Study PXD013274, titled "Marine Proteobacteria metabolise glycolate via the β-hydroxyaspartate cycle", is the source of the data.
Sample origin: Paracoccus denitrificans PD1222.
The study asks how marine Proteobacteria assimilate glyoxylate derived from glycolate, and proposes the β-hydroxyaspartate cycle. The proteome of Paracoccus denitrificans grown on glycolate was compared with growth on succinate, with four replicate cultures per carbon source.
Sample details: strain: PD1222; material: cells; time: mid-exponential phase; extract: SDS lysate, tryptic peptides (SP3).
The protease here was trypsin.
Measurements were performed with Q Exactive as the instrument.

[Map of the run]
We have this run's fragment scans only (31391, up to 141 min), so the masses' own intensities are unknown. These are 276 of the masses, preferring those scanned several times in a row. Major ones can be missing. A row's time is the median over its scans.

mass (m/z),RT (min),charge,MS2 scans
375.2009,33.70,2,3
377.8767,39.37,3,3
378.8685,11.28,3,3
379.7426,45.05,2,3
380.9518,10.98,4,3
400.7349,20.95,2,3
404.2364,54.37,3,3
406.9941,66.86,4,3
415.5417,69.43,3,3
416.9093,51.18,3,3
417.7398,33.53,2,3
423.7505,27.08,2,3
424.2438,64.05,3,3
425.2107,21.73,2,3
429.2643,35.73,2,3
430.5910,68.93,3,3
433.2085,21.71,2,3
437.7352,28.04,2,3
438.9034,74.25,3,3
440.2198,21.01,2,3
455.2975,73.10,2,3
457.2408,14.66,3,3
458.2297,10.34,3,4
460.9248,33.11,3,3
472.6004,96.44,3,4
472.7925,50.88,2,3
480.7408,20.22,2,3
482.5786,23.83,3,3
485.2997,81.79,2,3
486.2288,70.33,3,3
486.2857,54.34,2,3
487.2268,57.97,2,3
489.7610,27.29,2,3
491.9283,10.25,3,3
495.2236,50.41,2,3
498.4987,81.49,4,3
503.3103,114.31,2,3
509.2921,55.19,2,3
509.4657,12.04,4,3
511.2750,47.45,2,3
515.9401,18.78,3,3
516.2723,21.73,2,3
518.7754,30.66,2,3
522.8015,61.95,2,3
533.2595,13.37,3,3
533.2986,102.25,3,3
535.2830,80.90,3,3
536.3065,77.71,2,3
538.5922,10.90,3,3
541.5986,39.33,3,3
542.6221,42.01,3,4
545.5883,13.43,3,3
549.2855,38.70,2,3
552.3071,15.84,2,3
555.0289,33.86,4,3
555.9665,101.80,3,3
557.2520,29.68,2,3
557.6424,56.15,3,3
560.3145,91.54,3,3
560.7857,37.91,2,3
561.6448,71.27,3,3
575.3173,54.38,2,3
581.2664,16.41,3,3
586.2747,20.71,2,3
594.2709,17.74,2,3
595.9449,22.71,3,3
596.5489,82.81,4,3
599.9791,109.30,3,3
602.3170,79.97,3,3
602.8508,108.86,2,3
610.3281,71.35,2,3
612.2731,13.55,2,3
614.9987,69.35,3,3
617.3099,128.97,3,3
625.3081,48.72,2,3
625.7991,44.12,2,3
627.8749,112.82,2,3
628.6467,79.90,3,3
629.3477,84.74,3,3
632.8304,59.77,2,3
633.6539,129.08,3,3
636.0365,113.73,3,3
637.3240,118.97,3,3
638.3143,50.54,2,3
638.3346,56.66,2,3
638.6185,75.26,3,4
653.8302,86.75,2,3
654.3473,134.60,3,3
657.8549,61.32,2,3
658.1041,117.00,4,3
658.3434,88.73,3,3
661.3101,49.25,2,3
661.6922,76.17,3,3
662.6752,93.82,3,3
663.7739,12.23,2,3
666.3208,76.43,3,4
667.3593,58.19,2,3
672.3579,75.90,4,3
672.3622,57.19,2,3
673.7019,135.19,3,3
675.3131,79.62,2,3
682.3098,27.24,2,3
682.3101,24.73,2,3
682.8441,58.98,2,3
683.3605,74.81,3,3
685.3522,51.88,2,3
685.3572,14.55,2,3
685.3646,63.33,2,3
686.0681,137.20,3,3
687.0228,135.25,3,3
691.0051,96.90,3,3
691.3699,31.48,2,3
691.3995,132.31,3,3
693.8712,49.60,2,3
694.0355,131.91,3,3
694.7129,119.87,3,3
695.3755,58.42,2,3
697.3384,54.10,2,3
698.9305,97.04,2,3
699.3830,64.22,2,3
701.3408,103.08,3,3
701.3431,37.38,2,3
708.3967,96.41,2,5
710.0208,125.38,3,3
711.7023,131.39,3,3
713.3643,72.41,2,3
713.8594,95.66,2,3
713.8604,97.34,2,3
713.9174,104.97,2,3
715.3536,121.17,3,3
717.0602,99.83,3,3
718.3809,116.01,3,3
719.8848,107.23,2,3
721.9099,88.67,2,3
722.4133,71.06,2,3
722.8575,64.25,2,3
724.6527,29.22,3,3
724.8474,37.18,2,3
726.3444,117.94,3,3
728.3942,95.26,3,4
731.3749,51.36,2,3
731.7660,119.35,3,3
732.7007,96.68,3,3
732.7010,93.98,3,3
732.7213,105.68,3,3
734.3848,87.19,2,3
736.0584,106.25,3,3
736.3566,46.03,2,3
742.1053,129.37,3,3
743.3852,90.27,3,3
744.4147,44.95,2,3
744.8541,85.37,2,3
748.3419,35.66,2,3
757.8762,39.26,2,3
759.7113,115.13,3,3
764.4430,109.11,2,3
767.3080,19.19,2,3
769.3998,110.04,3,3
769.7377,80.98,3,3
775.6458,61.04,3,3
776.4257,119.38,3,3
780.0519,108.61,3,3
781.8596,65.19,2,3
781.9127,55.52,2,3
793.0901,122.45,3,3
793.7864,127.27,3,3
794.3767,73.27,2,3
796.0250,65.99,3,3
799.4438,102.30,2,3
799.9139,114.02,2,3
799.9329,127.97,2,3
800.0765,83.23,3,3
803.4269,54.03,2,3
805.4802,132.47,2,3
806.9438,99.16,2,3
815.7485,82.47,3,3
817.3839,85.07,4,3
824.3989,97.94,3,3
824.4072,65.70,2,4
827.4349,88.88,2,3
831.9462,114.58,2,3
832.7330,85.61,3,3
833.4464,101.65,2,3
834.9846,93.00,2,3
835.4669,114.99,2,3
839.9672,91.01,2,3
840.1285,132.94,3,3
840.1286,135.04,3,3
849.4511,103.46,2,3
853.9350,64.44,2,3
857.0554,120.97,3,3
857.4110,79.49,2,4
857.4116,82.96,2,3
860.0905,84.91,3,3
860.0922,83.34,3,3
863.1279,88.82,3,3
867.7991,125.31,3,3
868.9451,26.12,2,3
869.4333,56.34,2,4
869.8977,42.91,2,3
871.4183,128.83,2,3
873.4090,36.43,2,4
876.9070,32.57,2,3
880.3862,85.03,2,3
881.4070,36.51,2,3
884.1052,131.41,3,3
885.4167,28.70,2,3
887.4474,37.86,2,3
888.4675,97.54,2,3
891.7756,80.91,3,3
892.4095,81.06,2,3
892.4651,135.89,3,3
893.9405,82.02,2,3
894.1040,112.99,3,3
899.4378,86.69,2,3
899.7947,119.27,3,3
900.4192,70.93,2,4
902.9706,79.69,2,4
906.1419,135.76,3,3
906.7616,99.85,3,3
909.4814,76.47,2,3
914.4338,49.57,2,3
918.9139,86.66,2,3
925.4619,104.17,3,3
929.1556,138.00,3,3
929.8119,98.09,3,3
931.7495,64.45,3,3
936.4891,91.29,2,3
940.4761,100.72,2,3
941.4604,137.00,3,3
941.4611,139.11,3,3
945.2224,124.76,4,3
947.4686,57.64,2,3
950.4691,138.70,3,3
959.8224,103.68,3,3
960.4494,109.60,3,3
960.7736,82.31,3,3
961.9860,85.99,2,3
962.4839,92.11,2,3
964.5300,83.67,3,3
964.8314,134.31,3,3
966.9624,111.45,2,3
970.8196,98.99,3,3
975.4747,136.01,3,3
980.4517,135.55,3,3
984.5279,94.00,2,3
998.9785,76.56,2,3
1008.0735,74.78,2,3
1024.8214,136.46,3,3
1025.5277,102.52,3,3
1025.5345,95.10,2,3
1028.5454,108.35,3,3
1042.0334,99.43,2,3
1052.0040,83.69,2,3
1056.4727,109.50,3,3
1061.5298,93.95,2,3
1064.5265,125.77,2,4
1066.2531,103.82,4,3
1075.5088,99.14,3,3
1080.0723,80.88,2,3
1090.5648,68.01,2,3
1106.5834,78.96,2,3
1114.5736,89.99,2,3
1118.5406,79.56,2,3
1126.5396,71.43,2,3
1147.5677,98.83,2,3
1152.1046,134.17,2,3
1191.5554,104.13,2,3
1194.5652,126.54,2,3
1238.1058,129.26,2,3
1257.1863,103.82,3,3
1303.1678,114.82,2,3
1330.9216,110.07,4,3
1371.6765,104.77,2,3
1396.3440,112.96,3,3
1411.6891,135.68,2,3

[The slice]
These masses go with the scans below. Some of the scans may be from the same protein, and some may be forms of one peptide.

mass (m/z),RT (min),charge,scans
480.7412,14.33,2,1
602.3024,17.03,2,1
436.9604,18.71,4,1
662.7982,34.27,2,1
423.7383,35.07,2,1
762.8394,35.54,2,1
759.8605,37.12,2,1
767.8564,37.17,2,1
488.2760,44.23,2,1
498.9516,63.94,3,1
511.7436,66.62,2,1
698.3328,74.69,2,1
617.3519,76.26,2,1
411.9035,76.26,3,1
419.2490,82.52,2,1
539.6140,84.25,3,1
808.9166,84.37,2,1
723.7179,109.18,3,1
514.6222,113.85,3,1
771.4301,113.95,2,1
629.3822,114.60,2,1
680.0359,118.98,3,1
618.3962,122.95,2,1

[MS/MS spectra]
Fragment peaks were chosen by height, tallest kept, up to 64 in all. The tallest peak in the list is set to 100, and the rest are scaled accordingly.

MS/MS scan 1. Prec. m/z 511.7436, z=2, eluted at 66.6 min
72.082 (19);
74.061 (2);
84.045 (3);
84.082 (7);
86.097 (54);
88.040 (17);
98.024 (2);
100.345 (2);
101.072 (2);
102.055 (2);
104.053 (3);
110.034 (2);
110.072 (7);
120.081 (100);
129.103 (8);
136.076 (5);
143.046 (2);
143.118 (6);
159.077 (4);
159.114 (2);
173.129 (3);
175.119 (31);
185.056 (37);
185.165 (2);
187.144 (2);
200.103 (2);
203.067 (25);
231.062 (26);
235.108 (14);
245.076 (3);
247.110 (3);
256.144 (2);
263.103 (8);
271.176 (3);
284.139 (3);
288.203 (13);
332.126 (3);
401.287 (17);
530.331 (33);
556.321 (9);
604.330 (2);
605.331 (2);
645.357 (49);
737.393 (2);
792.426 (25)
Leading candidate: DDFDELIR
Assignment confidence: 99%
Protein: Transcriptional regulator, MarR family (Pden_3047, A1B6I4)
Fragment annotation: 84.05 [Imm-E-H2O], 86.10 [Imm-L/I], 88.04 [a1], 102.06 [Imm-E], 120.08 [Imm-F], 175.12 [y1], 203.07 [a2], 231.06 [b2], 235.11 [int DF-CO], 245.08 [int DE], 263.10 [int DF], 271.18 [y2-NH3], 288.20 [y2], 401.29 [y3], 530.33 [y4], 645.36 [y5], 792.43 [y6]

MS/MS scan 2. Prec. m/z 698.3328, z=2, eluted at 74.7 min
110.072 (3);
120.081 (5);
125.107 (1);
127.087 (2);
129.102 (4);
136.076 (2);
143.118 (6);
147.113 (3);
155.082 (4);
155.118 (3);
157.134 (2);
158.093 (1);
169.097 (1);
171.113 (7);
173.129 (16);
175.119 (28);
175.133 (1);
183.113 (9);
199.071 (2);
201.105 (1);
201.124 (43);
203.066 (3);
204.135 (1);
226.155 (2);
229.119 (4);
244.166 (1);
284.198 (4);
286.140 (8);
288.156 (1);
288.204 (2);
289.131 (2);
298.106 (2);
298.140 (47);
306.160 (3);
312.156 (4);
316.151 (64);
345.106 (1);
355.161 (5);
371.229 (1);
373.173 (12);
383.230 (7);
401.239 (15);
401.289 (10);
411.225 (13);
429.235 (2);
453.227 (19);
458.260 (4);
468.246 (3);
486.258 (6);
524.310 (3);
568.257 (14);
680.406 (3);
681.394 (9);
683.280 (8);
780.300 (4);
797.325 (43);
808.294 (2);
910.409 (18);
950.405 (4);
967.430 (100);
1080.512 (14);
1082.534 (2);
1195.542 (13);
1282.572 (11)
Leading candidate: LSDIGINDDFMR
Assignment confidence: 99%
Protein: Membrane protein of uknown function UCP014873 (Pden_2287, A1B4D4)
Fragment annotation: 120.08 [Imm-F], 143.12 [int IG-CO], 158.09 [y1-NH3], 171.11 [int IG], 173.13 [a2], 175.12 [y1], 183.11 [b2-H2O], 201.12 [b2], 203.07 [int SD], 229.12 [int DI], 284.20 [int IGI], 286.14 [int DIG], 288.16 [a3], 289.13 [y2-NH3], 298.14 [b3-H2O], 306.16 [y2], 316.15 [b3], 345.11 [int NDD], 373.17 [int SDIG], 401.24 [a4], 411.23 [b4-H2O], 429.24 [b4], 453.23 [y3], 458.26 [a5], 468.25 [b5-H2O], 486.26 [b5], 568.26 [y4], 683.28 [y5], 780.30 [y6-NH3], 797.33 [y6], 910.41 [y7], 950.41 [y8-NH3], 967.43 [y8], 1080.51 [y9], 1195.54 [y10], 1282.57 [y11]

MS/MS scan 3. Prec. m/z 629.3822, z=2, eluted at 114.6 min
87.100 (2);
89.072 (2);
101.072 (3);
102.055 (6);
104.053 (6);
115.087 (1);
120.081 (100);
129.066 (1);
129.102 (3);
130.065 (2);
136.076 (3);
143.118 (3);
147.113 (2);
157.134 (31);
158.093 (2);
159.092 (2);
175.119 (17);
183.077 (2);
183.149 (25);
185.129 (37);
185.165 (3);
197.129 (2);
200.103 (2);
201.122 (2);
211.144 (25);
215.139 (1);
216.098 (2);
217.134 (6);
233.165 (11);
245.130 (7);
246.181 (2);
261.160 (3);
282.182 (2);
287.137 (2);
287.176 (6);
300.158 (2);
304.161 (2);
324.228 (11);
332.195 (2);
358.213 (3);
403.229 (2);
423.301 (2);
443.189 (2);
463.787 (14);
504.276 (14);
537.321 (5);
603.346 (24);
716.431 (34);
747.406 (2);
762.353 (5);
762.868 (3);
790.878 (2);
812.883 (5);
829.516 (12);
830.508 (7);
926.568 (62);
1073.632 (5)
Leading candidate: ALFPLLVTVER
Assignment confidence: 99%
Protein: Transcriptional regulator, MarR family (Pden_3047, A1B6I4)
Fragment annotation: 102.06 [Imm-E], 120.08 [Imm-F], 157.13 [a2], 158.09 [y1-NH3], 175.12 [y1], 183.15 [int PL-CO], 185.13 [b2], 201.12 [int VT], 211.14 [int PL], 217.13 [int FP-CO], 233.17 [int LF-CO], 245.13 [int FP], 261.16 [int LF], 287.14 [y2-NH3], 304.16 [y2], 324.23 [int PLL], 332.20 [b3], 358.21 [int LFP], 403.23 [y3], 463.79 [y8 2+], 504.28 [y4], 537.32 [y9 2+], 603.35 [y5], 716.43 [y6], 829.52 [y7], 926.57 [y8], 1073.63 [y9]

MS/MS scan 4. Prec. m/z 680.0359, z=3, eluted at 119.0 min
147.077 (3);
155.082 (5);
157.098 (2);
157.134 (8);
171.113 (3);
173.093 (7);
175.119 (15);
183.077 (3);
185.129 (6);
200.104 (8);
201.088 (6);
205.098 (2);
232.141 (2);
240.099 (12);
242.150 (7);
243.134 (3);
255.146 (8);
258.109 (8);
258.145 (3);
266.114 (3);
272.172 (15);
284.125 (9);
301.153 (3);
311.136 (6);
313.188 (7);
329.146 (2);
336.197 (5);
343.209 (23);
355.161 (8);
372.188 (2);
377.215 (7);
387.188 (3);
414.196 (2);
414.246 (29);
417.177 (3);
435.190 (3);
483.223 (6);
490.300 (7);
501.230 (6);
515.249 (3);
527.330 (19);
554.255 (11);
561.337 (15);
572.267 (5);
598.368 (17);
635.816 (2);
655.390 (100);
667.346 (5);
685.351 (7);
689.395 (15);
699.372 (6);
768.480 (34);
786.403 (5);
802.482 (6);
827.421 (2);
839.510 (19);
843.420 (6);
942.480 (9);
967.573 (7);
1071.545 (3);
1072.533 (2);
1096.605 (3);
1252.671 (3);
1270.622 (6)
Leading candidate: EATAQALTGVEQAIGALAAPR
Assignment confidence: 99%
Protein: Biopolymer transporter ExbB (Pden_1405, A1B1W2)
Fragment annotation: 157.10 [int GV], 157.13 [int AL-CO], 171.11 [int IG], 173.09 [a2], 175.12 [y1], 183.08 [b2-H2O], 185.13 [int AL], 200.10 [int AQ], 201.09 [b2], 240.10 [int EQ-H2O], 242.15 [int AIG], 255.15 [y2-NH3], 258.11 [int EQ], 258.15 [int TGV], 272.17 [y2], 284.13 [b3-H2O], 301.15 [int TAQ], 311.14 [int EQA-H2O], 313.19 [int QAL], 329.15 [int EQA], 343.21 [y3], 355.16 [b4-H2O], 372.19 [int ATAQ], 387.19 [int TGVE], 414.20 [int GVEQ], 414.25 [y4], 483.22 [b5-H2O], 501.23 [b5], 527.33 [y5], 554.26 [b6-H2O], 572.27 [b6], 598.37 [y6], 655.39 [y7], 667.35 [b7-H2O], 685.35 [b7], 768.48 [y8], 786.40 [b8], 839.51 [y9], 843.42 [b9], 942.48 [b10], 967.57 [y10], 1071.55 [b11], 1096.61 [y11], 1270.62 [b13]

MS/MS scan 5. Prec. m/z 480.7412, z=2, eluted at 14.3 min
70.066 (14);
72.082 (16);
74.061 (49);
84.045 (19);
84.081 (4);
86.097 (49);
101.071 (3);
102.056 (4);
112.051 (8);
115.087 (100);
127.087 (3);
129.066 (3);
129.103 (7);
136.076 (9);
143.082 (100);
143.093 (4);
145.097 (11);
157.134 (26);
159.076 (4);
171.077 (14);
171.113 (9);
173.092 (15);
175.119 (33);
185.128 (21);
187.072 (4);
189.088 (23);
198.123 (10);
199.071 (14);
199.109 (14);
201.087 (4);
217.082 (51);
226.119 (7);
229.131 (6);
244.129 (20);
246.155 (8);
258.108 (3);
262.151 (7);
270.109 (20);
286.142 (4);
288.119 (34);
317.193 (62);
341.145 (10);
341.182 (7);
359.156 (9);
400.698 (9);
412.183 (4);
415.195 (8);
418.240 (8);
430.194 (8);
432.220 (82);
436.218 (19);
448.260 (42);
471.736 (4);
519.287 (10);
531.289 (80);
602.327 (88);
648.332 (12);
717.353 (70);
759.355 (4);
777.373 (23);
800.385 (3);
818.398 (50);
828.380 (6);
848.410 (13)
Leading candidate: AATDAVDAAR
Assignment confidence: 99%
Protein: Transcriptional regulator, MarR family (Pden_3047, A1B6I4)
Fragment annotation: 72.08 [Imm-V], 74.06 [Imm-T], 115.09 [a2], 143.08 [b2], 145.10 [int AT-CO], 159.08 [int DA-CO], 171.11 [int AV], 173.09 [int AT], 175.12 [y1], 187.07 [int DA], 189.09 [int TD-CO], 199.07 [int TD-H2O], 217.08 [int TD], 226.12 [b3-H2O], 229.13 [y2-NH3], 244.13 [b3], 246.16 [y2], 258.11 [int DAA], 270.11 [int ATD-H2O], 286.14 [int DAV], 288.12 [int ATD], 317.19 [y3], 341.15 [b4-H2O], 359.16 [b4], 400.70 [y8-H2O 2+], 412.18 [b5-H2O], 415.20 [y4-NH3], 430.19 [b5], 432.22 [y4], 436.22 [y9-H2O 2+], 471.74 [prec-H2O 2+], 531.29 [y5], 602.33 [y6], 717.35 [y7], 800.39 [y8-H2O], 818.40 [y8]

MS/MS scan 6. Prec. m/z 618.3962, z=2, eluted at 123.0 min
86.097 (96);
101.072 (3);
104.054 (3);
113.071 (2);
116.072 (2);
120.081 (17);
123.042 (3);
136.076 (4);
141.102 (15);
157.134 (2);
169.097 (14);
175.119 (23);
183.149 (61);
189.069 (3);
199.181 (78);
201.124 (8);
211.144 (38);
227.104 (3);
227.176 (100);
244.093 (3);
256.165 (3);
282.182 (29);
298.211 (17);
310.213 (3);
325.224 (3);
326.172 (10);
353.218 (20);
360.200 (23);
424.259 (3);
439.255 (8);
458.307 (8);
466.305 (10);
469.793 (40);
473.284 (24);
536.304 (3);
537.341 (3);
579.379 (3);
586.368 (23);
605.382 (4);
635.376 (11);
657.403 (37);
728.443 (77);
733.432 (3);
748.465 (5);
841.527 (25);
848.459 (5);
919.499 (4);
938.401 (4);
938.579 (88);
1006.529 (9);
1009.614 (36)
Leading candidate: LLAPLAALLGQR
Assignment confidence: 99%
Protein: Biopolymer transporter ExbB (Pden_1405, A1B1W2)
Fragment annotation: 86.10 [Imm-L/I], 101.07 [Imm-Q], 141.10 [int AP-CO], 169.10 [int AP], 175.12 [y1], 183.15 [int PL-CO], 199.18 [a2], 211.14 [int PL], 227.18 [b2], 256.17 [int LAA], 282.18 [int LAP], 298.21 [b3], 353.22 [int APLA], 360.20 [y3], 466.31 [int PLAAL], 469.79 [y9 2+], 473.28 [y4], 586.37 [y5], 657.40 [y6], 728.44 [y7], 841.53 [y8], 938.58 [y9], 1009.61 [y10]

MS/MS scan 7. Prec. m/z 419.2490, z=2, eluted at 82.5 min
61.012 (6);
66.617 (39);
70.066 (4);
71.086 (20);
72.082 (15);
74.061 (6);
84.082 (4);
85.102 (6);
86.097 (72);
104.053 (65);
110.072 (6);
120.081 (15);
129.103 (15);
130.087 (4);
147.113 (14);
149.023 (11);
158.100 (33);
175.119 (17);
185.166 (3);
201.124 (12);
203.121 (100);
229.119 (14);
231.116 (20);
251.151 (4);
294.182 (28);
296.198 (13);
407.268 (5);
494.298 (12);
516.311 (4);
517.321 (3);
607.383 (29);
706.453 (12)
Leading candidate: MVLSLFK
Assignment confidence: 99%
Protein: Transcriptional regulator, MarR family (Pden_3047, A1B6I4)
Fragment annotation: 72.08 [Imm-V], 84.08 [Imm-K-NH3], 86.10 [Imm-L/I], 104.05 [Imm-M], 120.08 [Imm-F], 129.10 [y1-H2O], 130.09 [y1-NH3], 147.11 [y1], 201.12 [int LS], 203.12 [a2], 231.12 [b2], 294.18 [y2], 407.27 [y3], 494.30 [y4], 607.38 [y5], 706.45 [y6]

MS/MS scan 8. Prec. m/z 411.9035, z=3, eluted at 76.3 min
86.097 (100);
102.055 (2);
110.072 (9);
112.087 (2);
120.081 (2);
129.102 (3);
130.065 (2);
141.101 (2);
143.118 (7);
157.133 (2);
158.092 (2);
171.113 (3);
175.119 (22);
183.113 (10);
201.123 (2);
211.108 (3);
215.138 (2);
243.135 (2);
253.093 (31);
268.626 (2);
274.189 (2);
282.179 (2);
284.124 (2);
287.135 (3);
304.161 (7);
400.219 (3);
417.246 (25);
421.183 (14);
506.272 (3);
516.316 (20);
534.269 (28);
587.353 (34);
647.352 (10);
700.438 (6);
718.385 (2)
Leading candidate: HDPALLAVLER
Assignment confidence: 99%
Protein: Biopolymer transporter ExbB (Pden_1405, A1B1W2)
Fragment annotation: 86.10 [Imm-L/I], 102.06 [Imm-E], 110.07 [Imm-H], 112.09 [Imm-R-NH3], 143.12 [int AV-CO], 158.09 [y1-NH3], 171.11 [int AV], 175.12 [y1], 215.14 [int LE-CO], 243.14 [int LE], 253.09 [b2], 282.18 [int PAL], 284.12 [int DPA], 287.14 [y2-NH3], 304.16 [y2], 400.22 [y3-NH3], 417.25 [y3], 421.18 [b4], 506.27 [a5], 516.32 [y4], 534.27 [b5], 587.35 [y5], 647.35 [b6], 700.44 [y6], 718.39 [b7]

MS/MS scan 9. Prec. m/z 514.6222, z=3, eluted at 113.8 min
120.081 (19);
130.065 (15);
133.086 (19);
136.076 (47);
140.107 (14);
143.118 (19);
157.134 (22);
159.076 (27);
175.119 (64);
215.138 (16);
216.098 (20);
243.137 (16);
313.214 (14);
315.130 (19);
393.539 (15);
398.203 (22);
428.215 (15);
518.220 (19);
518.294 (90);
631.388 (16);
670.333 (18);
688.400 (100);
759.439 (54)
Leading candidate: DAQLLEIAGLTLER
Assignment confidence: 99%
Protein: Transcriptional regulator, MarR family (Pden_3047, A1B6I4)
Fragment annotation: 159.08 [a2], 175.12 [y1], 215.14 [int LT], 243.14 [int LE], 315.13 [b3], 428.22 [b4], 518.29 [y4], 688.40 [y6], 759.44 [y7]

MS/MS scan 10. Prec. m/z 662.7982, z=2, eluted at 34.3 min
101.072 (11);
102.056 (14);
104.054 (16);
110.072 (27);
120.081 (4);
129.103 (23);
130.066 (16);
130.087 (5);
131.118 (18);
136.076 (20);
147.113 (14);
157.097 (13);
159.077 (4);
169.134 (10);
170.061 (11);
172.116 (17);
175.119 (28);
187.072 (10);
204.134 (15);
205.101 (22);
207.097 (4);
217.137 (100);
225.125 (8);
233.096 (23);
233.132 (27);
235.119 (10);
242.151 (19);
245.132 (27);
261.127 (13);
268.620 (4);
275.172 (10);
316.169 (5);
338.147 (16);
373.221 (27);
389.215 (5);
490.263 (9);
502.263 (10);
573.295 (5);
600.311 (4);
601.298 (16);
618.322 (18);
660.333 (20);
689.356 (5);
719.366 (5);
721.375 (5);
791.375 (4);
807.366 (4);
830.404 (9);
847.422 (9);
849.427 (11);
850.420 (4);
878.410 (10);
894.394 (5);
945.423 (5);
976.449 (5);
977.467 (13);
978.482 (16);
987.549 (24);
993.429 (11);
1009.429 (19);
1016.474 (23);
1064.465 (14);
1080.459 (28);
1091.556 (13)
Leading candidate: MLADSM[Oxidation]SAEPTR
Assignment confidence: 98%
Protein: Transcriptional regulator, MarR family (Pden_3047, A1B6I4)
Fragment annotation: 102.06 [Imm-E], 104.05 [Imm-M], 175.12 [y1], 217.14 [a2], 245.13 [b2], 316.17 [b3], 373.22 [y3], 502.26 [y4], 573.30 [y5], 660.33 [y6], 807.37 [y7], 830.40 [y8-CH4SO], 894.39 [y8], 945.42 [y9-CH4SO], 1009.43 [y9], 1080.46 [y10]

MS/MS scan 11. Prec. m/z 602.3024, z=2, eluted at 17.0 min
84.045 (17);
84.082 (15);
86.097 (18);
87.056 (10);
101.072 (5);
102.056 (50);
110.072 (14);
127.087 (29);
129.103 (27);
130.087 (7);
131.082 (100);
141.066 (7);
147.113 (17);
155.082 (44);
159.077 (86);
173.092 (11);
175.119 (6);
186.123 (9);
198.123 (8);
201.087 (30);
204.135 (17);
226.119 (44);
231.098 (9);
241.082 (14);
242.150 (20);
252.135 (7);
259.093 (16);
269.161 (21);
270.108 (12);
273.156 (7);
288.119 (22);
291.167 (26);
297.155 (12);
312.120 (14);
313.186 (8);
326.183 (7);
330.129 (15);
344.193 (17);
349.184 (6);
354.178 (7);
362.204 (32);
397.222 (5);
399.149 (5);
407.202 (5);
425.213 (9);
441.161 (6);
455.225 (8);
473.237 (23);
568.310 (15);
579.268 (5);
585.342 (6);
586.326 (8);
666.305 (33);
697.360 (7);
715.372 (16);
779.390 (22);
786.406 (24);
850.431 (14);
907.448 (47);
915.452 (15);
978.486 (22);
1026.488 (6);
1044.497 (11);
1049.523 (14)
Leading candidate: GPAAGAISTESSR
Assignment confidence: 99%
Protein: Biopolymer transporter ExbB (Pden_1405, A1B1W2)
Fragment annotation: 84.05 [Imm-E-H2O], 86.10 [Imm-L/I], 102.06 [Imm-E], 127.09 [a2], 155.08 [b2], 175.12 [y1], 198.12 [a3], 226.12 [b3], 242.15 [int GAI], 269.16 [a4], 297.16 [b4], 313.19 [int AGAI], 326.18 [a5], 349.18 [y3], 354.18 [b5], 397.22 [a6], 407.20 [b6-H2O], 425.21 [b6], 666.31 [y6], 779.39 [y7], 850.43 [y8], 907.45 [y9], 978.49 [y10], 1049.52 [y11]

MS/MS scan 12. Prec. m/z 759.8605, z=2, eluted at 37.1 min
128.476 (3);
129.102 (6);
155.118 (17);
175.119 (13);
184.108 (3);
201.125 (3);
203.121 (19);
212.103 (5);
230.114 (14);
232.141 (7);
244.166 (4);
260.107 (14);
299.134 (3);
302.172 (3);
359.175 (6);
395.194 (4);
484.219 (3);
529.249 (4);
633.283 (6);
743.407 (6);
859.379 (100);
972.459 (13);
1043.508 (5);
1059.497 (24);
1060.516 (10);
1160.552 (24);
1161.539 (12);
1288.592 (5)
Leading candidate: VMQTSLPEAEEER
Assignment confidence: 99%
Protein: Membrane protein of uknown function UCP014873 (Pden_2287, A1B4D4)
Fragment annotation: 175.12 [y1], 201.13 [int SL], 203.12 [a2], 212.10 [int QT-H2O], 230.11 [int QT], 260.11 [int MQ], 302.17 [int TSL], 359.18 [b3], 529.25 [b5-H2O], 633.28 [y5], 859.38 [y7], 972.46 [y8], 1059.50 [y9], 1160.55 [y10], 1288.59 [y11]

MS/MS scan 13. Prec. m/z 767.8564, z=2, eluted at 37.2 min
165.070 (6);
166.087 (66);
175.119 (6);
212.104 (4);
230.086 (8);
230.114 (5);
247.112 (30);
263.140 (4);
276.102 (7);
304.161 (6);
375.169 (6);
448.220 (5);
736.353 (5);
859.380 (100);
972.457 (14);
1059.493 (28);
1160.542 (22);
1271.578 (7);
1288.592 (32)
Relative to scan 12, this peptide measures about 15.99 Da heavier. The peaks in common include scan 12's y1, y7, y8, y9, y10 and y11. Shifted by that mass: that scan's b3 to 375.17.
Leading candidate: VM[Oxidation]QTSLPEAEEER
Assignment confidence: 99%
Protein: Membrane protein of uknown function UCP014873 (Pden_2287, A1B4D4)
Fragment annotation: 175.12 [y1], 212.10 [int QT-H2O], 230.11 [int QT], 247.11 [b2], 276.10 [int M[Oxidation]Q], 304.16 [y2], 375.17 [b3], 859.38 [y7], 972.46 [y8], 1059.49 [y9], 1160.54 [y10], 1271.58 [y11-NH3], 1288.59 [y11]

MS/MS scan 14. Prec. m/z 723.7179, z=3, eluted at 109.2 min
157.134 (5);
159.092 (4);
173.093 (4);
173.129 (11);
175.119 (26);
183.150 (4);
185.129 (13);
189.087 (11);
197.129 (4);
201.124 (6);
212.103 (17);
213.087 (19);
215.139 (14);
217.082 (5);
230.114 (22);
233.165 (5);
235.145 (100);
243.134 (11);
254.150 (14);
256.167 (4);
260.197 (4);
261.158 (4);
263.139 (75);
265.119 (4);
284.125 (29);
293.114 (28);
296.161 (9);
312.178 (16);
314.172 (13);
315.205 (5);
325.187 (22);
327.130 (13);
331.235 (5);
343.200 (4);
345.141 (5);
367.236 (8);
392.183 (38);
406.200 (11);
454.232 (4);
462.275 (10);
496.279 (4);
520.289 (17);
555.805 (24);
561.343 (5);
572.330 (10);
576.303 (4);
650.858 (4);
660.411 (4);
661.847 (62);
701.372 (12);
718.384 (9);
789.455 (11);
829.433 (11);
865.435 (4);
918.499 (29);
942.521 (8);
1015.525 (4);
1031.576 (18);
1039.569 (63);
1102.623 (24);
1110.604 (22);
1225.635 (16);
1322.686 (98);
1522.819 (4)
Leading candidate: VYELAASLPDAPLQEFIHR
Assignment confidence: 99%
Protein: Putative restriction endonuclease (Pden_1523, A1B279)
Fragment annotation: 157.13 [int LA-CO], 173.13 [int SL-CO], 175.12 [y1], 185.13 [int LA], 201.12 [int SL], 212.10 [int AAS-H2O], 213.09 [int PD], 215.14 [int EL-CO], 230.11 [int AAS], 233.17 [int FI-CO], 235.15 [a2], 243.13 [int EL], 256.17 [int LAA], 261.16 [int FI], 263.14 [b2], 265.12 [int YE-CO], 284.13 [int PDA], 293.11 [int YE], 296.16 [int ELA-H2O], 312.18 [y2], 314.17 [int ELA], 343.20 [int LAAS], 392.18 [b3], 406.20 [int YEL], 520.29 [y8 2+], 555.81 [y9 2+], 572.33 [y4], 576.30 [b5], 661.85 [y11 2+], 701.37 [y5], 718.38 [y12 2+], 829.43 [y6], 942.52 [y7], 1039.57 [y8], 1110.60 [y9], 1225.64 [y10], 1322.69 [y11]

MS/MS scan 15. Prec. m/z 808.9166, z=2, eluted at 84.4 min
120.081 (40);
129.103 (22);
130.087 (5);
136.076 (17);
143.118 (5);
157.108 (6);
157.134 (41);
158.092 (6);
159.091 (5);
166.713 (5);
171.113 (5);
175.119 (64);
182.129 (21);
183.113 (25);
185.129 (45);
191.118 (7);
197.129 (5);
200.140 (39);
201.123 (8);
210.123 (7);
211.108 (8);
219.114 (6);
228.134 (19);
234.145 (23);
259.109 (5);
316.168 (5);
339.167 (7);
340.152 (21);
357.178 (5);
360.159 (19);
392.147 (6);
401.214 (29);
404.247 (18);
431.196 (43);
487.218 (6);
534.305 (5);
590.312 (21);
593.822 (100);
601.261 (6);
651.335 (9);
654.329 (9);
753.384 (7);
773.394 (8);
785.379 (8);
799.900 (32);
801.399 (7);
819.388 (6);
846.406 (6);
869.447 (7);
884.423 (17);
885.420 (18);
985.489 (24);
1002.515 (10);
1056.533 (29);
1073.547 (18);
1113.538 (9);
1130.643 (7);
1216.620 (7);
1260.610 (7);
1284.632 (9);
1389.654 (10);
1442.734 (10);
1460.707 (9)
Leading candidate: ALMDIASLMNRPER
Assignment confidence: 99%
Protein: Transcriptional regulator, MarR family (Pden_3047, A1B6I4)
Fragment annotation: 157.11 [y1-H2O], 157.13 [a2], 158.09 [y1-NH3], 175.12 [y1], 183.11 [int SL-H2O], 185.13 [b2], 201.12 [int SL], 316.17 [b3], 360.16 [int LMD], 401.21 [y3], 431.20 [b4], 593.82 [y10 2+], 651.34 [y11 2+], 654.33 [y5-NH3], 773.39 [y13 2+], 785.38 [y6-NH3], 985.49 [y8-NH3], 1002.52 [y8], 1056.53 [y9-NH3], 1073.55 [y9], 1216.62 [b11], 1284.63 [y11-NH3]
Likely interfering peptide: QVEFDIMYGEGISK, 2+, precursor 808.39. Ions: 228.13 [b2], 234.15 [y2], 357.18 [b3], 404.25 [y4], 590.31 [y6], 884.42 [y8]

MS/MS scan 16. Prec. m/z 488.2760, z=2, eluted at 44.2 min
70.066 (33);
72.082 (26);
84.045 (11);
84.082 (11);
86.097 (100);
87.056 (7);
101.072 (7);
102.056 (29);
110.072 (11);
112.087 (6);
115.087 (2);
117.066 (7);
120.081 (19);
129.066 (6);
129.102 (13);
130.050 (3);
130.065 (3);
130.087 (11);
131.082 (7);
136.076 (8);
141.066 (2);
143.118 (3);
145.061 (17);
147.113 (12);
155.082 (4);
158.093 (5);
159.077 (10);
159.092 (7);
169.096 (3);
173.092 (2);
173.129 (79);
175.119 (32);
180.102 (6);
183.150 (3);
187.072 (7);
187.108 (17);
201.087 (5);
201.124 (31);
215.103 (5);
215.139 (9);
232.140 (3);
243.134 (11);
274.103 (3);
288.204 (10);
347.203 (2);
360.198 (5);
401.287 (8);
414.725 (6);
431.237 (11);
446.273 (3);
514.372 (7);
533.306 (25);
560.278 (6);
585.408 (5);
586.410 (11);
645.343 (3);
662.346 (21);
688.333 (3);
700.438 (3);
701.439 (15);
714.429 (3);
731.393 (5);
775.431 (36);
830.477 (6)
Leading candidate: SILESVATR
Assignment confidence: 99%
Protein: Biopolymer transporter ExbB (Pden_1405, A1B1W2)
Fragment annotation: 72.08 [Imm-V], 84.05 [Imm-E-H2O], 86.10 [Imm-L/I], 102.06 [Imm-E], 112.09 [Imm-R-NH3], 155.08 [int AT-H2O], 158.09 [y1-NH3], 169.10 [int SV-H2O], 173.09 [int AT], 173.13 [a2], 175.12 [y1], 187.11 [int SV], 201.12 [b2], 215.14 [int LE-CO], 243.13 [int LE], 347.20 [y3], 446.27 [y4], 533.31 [y5], 662.35 [y6], 775.43 [y7]
Likely interfering peptide: DVEWTAAGAEAANR, 3+, precursor 487.56. Ions: 215.10 [b2], 360.20 [y3], 431.24 [y4], 560.28 [y5], 688.33 [y7]

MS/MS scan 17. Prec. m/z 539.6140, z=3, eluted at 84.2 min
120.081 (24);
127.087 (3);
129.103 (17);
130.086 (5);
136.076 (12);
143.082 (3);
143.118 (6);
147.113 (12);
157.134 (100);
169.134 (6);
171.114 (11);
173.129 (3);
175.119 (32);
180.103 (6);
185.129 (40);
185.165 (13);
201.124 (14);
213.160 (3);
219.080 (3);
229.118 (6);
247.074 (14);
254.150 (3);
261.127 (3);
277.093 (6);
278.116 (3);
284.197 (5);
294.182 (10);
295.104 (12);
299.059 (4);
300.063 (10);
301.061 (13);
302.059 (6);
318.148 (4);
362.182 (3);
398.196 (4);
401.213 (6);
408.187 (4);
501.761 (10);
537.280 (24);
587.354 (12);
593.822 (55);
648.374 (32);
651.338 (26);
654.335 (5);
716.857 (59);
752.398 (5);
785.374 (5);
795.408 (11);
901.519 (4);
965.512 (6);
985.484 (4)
Same neutral mass as scan 15, in a different charge state and at about the same time. Recurring here: that scan's b2, y1, y3, y10 2+ and y11 2+.
Leading candidate: ALMDIASLMNRPER
Assignment confidence: 99%
Protein: Transcriptional regulator, MarR family (Pden_3047, A1B6I4)
Fragment annotation: 157.13 [a2], 173.13 [int SL-CO], 175.12 [y1], 185.13 [b2], 201.12 [int SL], 219.08 [int MD-CO], 229.12 [int DI], 247.07 [int MD], 401.21 [y3], 501.76 [y8 2+], 537.28 [y9 2+], 593.82 [y10 2+], 651.34 [y11 2+], 654.34 [y5-NH3], 716.86 [y12 2+], 785.37 [y6-NH3], 985.48 [y8-NH3]

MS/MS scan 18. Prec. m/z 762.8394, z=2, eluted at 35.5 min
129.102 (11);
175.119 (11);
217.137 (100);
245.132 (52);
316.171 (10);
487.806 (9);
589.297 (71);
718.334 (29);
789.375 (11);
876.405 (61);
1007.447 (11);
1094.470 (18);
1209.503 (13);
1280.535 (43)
Against scan 10, this peptide measures about 200.08 Da heavier. The peaks in common include that scan's b2 and b3. Moved by the same mass: that scan's y7 to 1007.45 (y9 here), y8 to 1094.47 (y10 here), y9 to 1209.50 (y11 here), y10 to 1280.54 (y12 here).
Leading candidate: MLADSMSAEPTRSE
Assignment confidence: 99%
Protein: Transcriptional regulator, MarR family (Pden_3047, A1B6I4)
Fragment annotation: 217.14 [a2], 245.13 [b2], 316.17 [b3], 589.30 [y5], 718.33 [y6], 789.38 [y7], 876.41 [y8], 1007.45 [y9], 1094.47 [y10], 1209.50 [y11], 1280.54 [y12]

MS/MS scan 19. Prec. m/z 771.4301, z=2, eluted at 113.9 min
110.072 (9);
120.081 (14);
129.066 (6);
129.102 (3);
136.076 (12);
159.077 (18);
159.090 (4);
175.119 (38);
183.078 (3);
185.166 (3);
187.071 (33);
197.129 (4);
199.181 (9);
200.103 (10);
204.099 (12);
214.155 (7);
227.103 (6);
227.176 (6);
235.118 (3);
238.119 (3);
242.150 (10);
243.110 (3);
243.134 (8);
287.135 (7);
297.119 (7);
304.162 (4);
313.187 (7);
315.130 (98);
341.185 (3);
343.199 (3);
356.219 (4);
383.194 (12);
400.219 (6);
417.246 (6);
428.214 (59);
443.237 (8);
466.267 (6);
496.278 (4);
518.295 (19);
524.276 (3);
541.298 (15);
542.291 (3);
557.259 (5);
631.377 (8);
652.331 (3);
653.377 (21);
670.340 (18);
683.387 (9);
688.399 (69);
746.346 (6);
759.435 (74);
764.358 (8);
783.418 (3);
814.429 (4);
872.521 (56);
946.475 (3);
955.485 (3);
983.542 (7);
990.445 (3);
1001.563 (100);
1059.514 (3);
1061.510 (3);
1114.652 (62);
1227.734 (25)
The same neutral mass as scan 9, at another charge and at about the same time. Shared peaks include scan 9's b3, b4, y1, y4, y6 and y7.
Leading candidate: DAQLLEIAGLTLER
Assignment confidence: 99%
Protein: Transcriptional regulator, MarR family (Pden_3047, A1B6I4)
Fragment annotation: 129.07 [int AG], 159.08 [a2], 175.12 [y1], 187.07 [b2], 199.18 [int LL-CO], 200.10 [int AQ], 214.16 [int QL-CO], 227.18 [int LL], 242.15 [int QL], 243.13 [int LE], 287.14 [a3], 297.12 [b3-H2O], 304.16 [y2], 313.19 [int AQL], 315.13 [b3], 343.20 [int AGLT], 356.22 [int LLE], 400.22 [y3-NH3], 417.25 [y3], 428.21 [b4], 518.30 [y4], 524.28 [b5-NH3], 541.30 [b5], 631.38 [y5], 652.33 [b6-H2O], 670.34 [b6], 688.40 [y6], 759.44 [y7], 783.42 [b7], 872.52 [y8], 1001.56 [y9], 1114.65 [y10], 1227.73 [y11]

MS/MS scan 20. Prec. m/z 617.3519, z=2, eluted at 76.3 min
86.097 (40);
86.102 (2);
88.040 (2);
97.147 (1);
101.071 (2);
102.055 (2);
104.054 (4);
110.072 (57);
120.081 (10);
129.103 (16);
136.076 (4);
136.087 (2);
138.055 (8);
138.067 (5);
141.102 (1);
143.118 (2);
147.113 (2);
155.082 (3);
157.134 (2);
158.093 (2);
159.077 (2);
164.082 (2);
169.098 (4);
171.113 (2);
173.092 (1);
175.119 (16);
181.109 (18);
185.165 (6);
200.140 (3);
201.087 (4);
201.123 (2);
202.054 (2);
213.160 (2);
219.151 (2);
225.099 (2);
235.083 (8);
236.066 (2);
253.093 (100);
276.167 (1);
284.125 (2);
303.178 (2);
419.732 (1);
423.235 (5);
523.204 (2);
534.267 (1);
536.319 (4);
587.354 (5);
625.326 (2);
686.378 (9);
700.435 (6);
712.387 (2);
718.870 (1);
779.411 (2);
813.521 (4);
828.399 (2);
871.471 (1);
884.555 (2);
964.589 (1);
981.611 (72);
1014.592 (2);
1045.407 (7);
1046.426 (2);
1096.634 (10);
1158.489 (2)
The same neutral mass as scan 8, in a different charge state and at about the same time. Recurring here: scan 8's b2, b5, y1, y5 and y6.
Leading candidate: HDPALLAVLER
Assignment confidence: 99%
Protein: Biopolymer transporter ExbB (Pden_1405, A1B1W2)
Fragment annotation: 86.10 [Imm-L/I], 88.04 [Imm-D], 102.06 [Imm-E], 110.07 [Imm-H], 141.10 [int PA-CO], 158.09 [y1-NH3], 169.10 [int PA], 175.12 [y1], 185.17 [int VL-CO], 213.16 [int VL], 225.10 [a2], 235.08 [b2-H2O], 253.09 [b2], 284.13 [int DPA], 534.27 [b5], 587.35 [y5], 700.44 [y6], 813.52 [y7], 884.56 [y8], 964.59 [y9-NH3], 981.61 [y9], 1096.63 [y10]
Likely interfering peptide: IGREDEDDDIVSAEADQALFTR, 4+, precursor 617.05. Ions: 171.11 [b2], 276.17 [y2], 423.24 [y3], 536.32 [y4], 1045.41 [b9], 1158.49 [b10]

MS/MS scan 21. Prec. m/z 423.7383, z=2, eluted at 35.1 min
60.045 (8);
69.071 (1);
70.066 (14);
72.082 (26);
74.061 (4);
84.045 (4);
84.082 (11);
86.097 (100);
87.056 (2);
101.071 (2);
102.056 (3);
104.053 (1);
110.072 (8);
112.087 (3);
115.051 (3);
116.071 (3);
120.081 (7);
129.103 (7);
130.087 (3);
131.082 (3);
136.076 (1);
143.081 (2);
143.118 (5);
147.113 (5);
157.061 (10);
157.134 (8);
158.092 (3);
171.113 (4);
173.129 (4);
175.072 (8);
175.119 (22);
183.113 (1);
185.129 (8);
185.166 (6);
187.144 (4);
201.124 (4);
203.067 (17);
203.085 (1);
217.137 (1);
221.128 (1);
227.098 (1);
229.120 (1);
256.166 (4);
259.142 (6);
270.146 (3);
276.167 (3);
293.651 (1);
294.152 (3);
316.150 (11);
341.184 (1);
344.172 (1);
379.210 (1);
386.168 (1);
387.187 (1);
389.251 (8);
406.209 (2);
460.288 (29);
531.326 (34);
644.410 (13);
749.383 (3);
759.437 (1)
Leading candidate: SDLAALTR
Assignment confidence: 99%
Protein: Biopolymer transporter ExbB (Pden_1405, A1B1W2)
Fragment annotation: 60.05 [a1], 74.06 [Imm-T], 86.10 [Imm-L/I], 112.09 [Imm-R-NH3], 143.08 [int AA], 157.13 [int LA-CO], 158.09 [y1-NH3], 175.07 [a2], 175.12 [y1], 185.13 [int LA], 201.12 [int DL-CO], 203.07 [b2], 229.12 [int DL], 256.17 [int LAA], 259.14 [y2-NH3], 276.17 [y2], 316.15 [b3], 387.19 [b4], 389.25 [y3], 460.29 [y4], 531.33 [y5], 644.41 [y6], 759.44 [y7]

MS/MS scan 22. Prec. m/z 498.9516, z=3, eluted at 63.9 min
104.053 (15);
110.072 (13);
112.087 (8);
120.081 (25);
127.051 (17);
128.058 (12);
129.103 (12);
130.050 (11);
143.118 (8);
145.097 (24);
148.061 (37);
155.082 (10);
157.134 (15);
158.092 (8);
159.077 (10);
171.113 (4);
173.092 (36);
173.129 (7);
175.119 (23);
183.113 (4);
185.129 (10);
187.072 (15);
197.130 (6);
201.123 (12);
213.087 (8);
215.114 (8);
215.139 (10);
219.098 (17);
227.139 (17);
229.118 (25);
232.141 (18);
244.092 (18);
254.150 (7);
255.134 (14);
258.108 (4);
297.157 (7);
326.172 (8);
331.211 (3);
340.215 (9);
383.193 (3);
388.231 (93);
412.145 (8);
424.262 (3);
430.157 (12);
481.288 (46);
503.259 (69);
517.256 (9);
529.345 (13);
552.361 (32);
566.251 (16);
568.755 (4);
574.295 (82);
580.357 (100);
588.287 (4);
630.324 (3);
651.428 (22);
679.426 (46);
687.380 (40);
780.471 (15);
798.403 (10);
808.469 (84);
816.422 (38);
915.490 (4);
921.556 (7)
Leading candidate: RGPIGVVELADGVGR
Assignment confidence: 99%
Protein: Transcriptional regulator, MarR family (Pden_3047, A1B6I4)
Fragment annotation: 112.09 [Imm-R-NH3], 143.12 [int IG-CO], 155.08 [int GP], 157.13 [int LA-CO], 158.09 [y1-NH3], 159.08 [int AD-CO], 171.11 [int IG], 175.12 [y1], 185.13 [int LA], 187.07 [int AD], 201.12 [int VE-CO], 215.11 [y2-NH3], 229.12 [int VE], 232.14 [y2], 244.09 [int ADG], 331.21 [y3], 340.22 [b7 2+], 388.23 [y4], 481.29 [b5], 503.26 [y5], 552.36 [a6], 574.30 [y6], 580.36 [b6], 651.43 [a7], 679.43 [b7], 687.38 [y7], 780.47 [a8], 808.47 [b8], 816.42 [y8], 915.49 [y9], 921.56 [b9]

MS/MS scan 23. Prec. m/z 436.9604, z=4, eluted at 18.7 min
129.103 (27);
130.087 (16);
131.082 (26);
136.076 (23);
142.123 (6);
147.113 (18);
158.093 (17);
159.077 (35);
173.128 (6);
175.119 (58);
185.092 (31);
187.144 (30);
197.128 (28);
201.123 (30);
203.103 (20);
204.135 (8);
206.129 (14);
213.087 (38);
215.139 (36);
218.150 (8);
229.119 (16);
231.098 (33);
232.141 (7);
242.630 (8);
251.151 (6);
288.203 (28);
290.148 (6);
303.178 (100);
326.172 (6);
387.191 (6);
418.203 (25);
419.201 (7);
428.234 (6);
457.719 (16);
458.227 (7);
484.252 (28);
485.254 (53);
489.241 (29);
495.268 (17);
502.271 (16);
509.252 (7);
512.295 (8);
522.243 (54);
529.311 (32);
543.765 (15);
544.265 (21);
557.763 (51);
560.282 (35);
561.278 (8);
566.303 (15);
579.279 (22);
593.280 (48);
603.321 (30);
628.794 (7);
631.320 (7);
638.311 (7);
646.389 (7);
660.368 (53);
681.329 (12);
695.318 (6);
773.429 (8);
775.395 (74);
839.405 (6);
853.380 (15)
Leading candidate: RDELRDEEAAAADQR
Assignment confidence: 99%
Protein: Biopolymer transporter ExbB (Pden_1405, A1B1W2)
Fragment annotation: 158.09 [y1-NH3], 175.12 [y1], 303.18 [y2], 418.20 [y3], 457.72 [b7 2+], 489.24 [y4], 522.24 [b8 2+], 557.76 [b9 2+], 560.28 [y5], 593.28 [b10 2+], 628.79 [b11 2+], 631.32 [y6]

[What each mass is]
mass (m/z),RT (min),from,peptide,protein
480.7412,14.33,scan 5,AATDAVDAAR,"Transcriptional regulator, MarR family (A1B6I4)"
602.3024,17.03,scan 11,GPAAGAISTESSR,Biopolymer transporter ExbB (A1B1W2)
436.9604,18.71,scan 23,RDELRDEEAAAADQR,Biopolymer transporter ExbB (A1B1W2)
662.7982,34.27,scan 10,MLADSM[Oxidation]SAEPTR,"Transcriptional regulator, MarR family (A1B6I4)"
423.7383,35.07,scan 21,SDLAALTR,Biopolymer transporter ExbB (A1B1W2)
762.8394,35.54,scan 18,MLADSMSAEPTRSE,"Transcriptional regulator, MarR family (A1B6I4)"
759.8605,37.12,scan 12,VMQTSLPEAEEER,Membrane protein of uknown function UCP014873 (A1B4D4)
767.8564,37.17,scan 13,VM[Oxidation]QTSLPEAEEER,Membrane protein of uknown function UCP014873 (A1B4D4)
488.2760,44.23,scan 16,SILESVATR,Biopolymer transporter ExbB (A1B1W2)
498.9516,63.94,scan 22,RGPIGVVELADGVGR,"Transcriptional regulator, MarR family (A1B6I4)"
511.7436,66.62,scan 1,DDFDELIR,"Transcriptional regulator, MarR family (A1B6I4)"
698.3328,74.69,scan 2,LSDIGINDDFMR,Membrane protein of uknown function UCP014873 (A1B4D4)
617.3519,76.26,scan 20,HDPALLAVLER,Biopolymer transporter ExbB (A1B1W2)
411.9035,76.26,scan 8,HDPALLAVLER,Biopolymer transporter ExbB (A1B1W2)
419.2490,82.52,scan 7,MVLSLFK,"Transcriptional regulator, MarR family (A1B6I4)"
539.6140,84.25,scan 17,ALMDIASLMNRPER,"Transcriptional regulator, MarR family (A1B6I4)"
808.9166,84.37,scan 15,ALMDIASLMNRPER,"Transcriptional regulator, MarR family (A1B6I4)"
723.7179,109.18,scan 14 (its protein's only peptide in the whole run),VYELAASLPDAPLQEFIHR,Putative restriction endonuclease (A1B279) (rests on one peptide)
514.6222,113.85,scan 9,DAQLLEIAGLTLER,"Transcriptional regulator, MarR family (A1B6I4)"
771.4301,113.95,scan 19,DAQLLEIAGLTLER,"Transcriptional regulator, MarR family (A1B6I4)"
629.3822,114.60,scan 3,ALFPLLVTVER,"Transcriptional regulator, MarR family (A1B6I4)"
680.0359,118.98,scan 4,EATAQALTGVEQAIGALAAPR,Biopolymer transporter ExbB (A1B1W2)
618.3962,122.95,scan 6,LLAPLAALLGQR,Biopolymer transporter ExbB (A1B1W2)

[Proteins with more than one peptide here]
- Scans 1, 3, 5, 7, 9, 10, 15, 17, 18, 19 and 22: 9 peptides of Transcriptional regulator, MarR family (Pden_3047, A1B6I4). These scans cover residues 21-74, 114-123, 126-132, 137-144 and 148-161 of its 161 residues.
- Scans 2, 12 and 13: 2 peptides of Membrane protein of uknown function UCP014873 (Pden_2287, A1B4D4). These scans cover residues 94-105 and 143-155 of its 193 residues.
- Scans 4, 6, 8, 11, 16, 20, 21 and 23: 7 peptides of Biopolymer transporter ExbB (Pden_1405, A1B1W2). These scans cover residues 159-192, 340-354, 385-405, 423-433 and 551-558 of its 569 residues.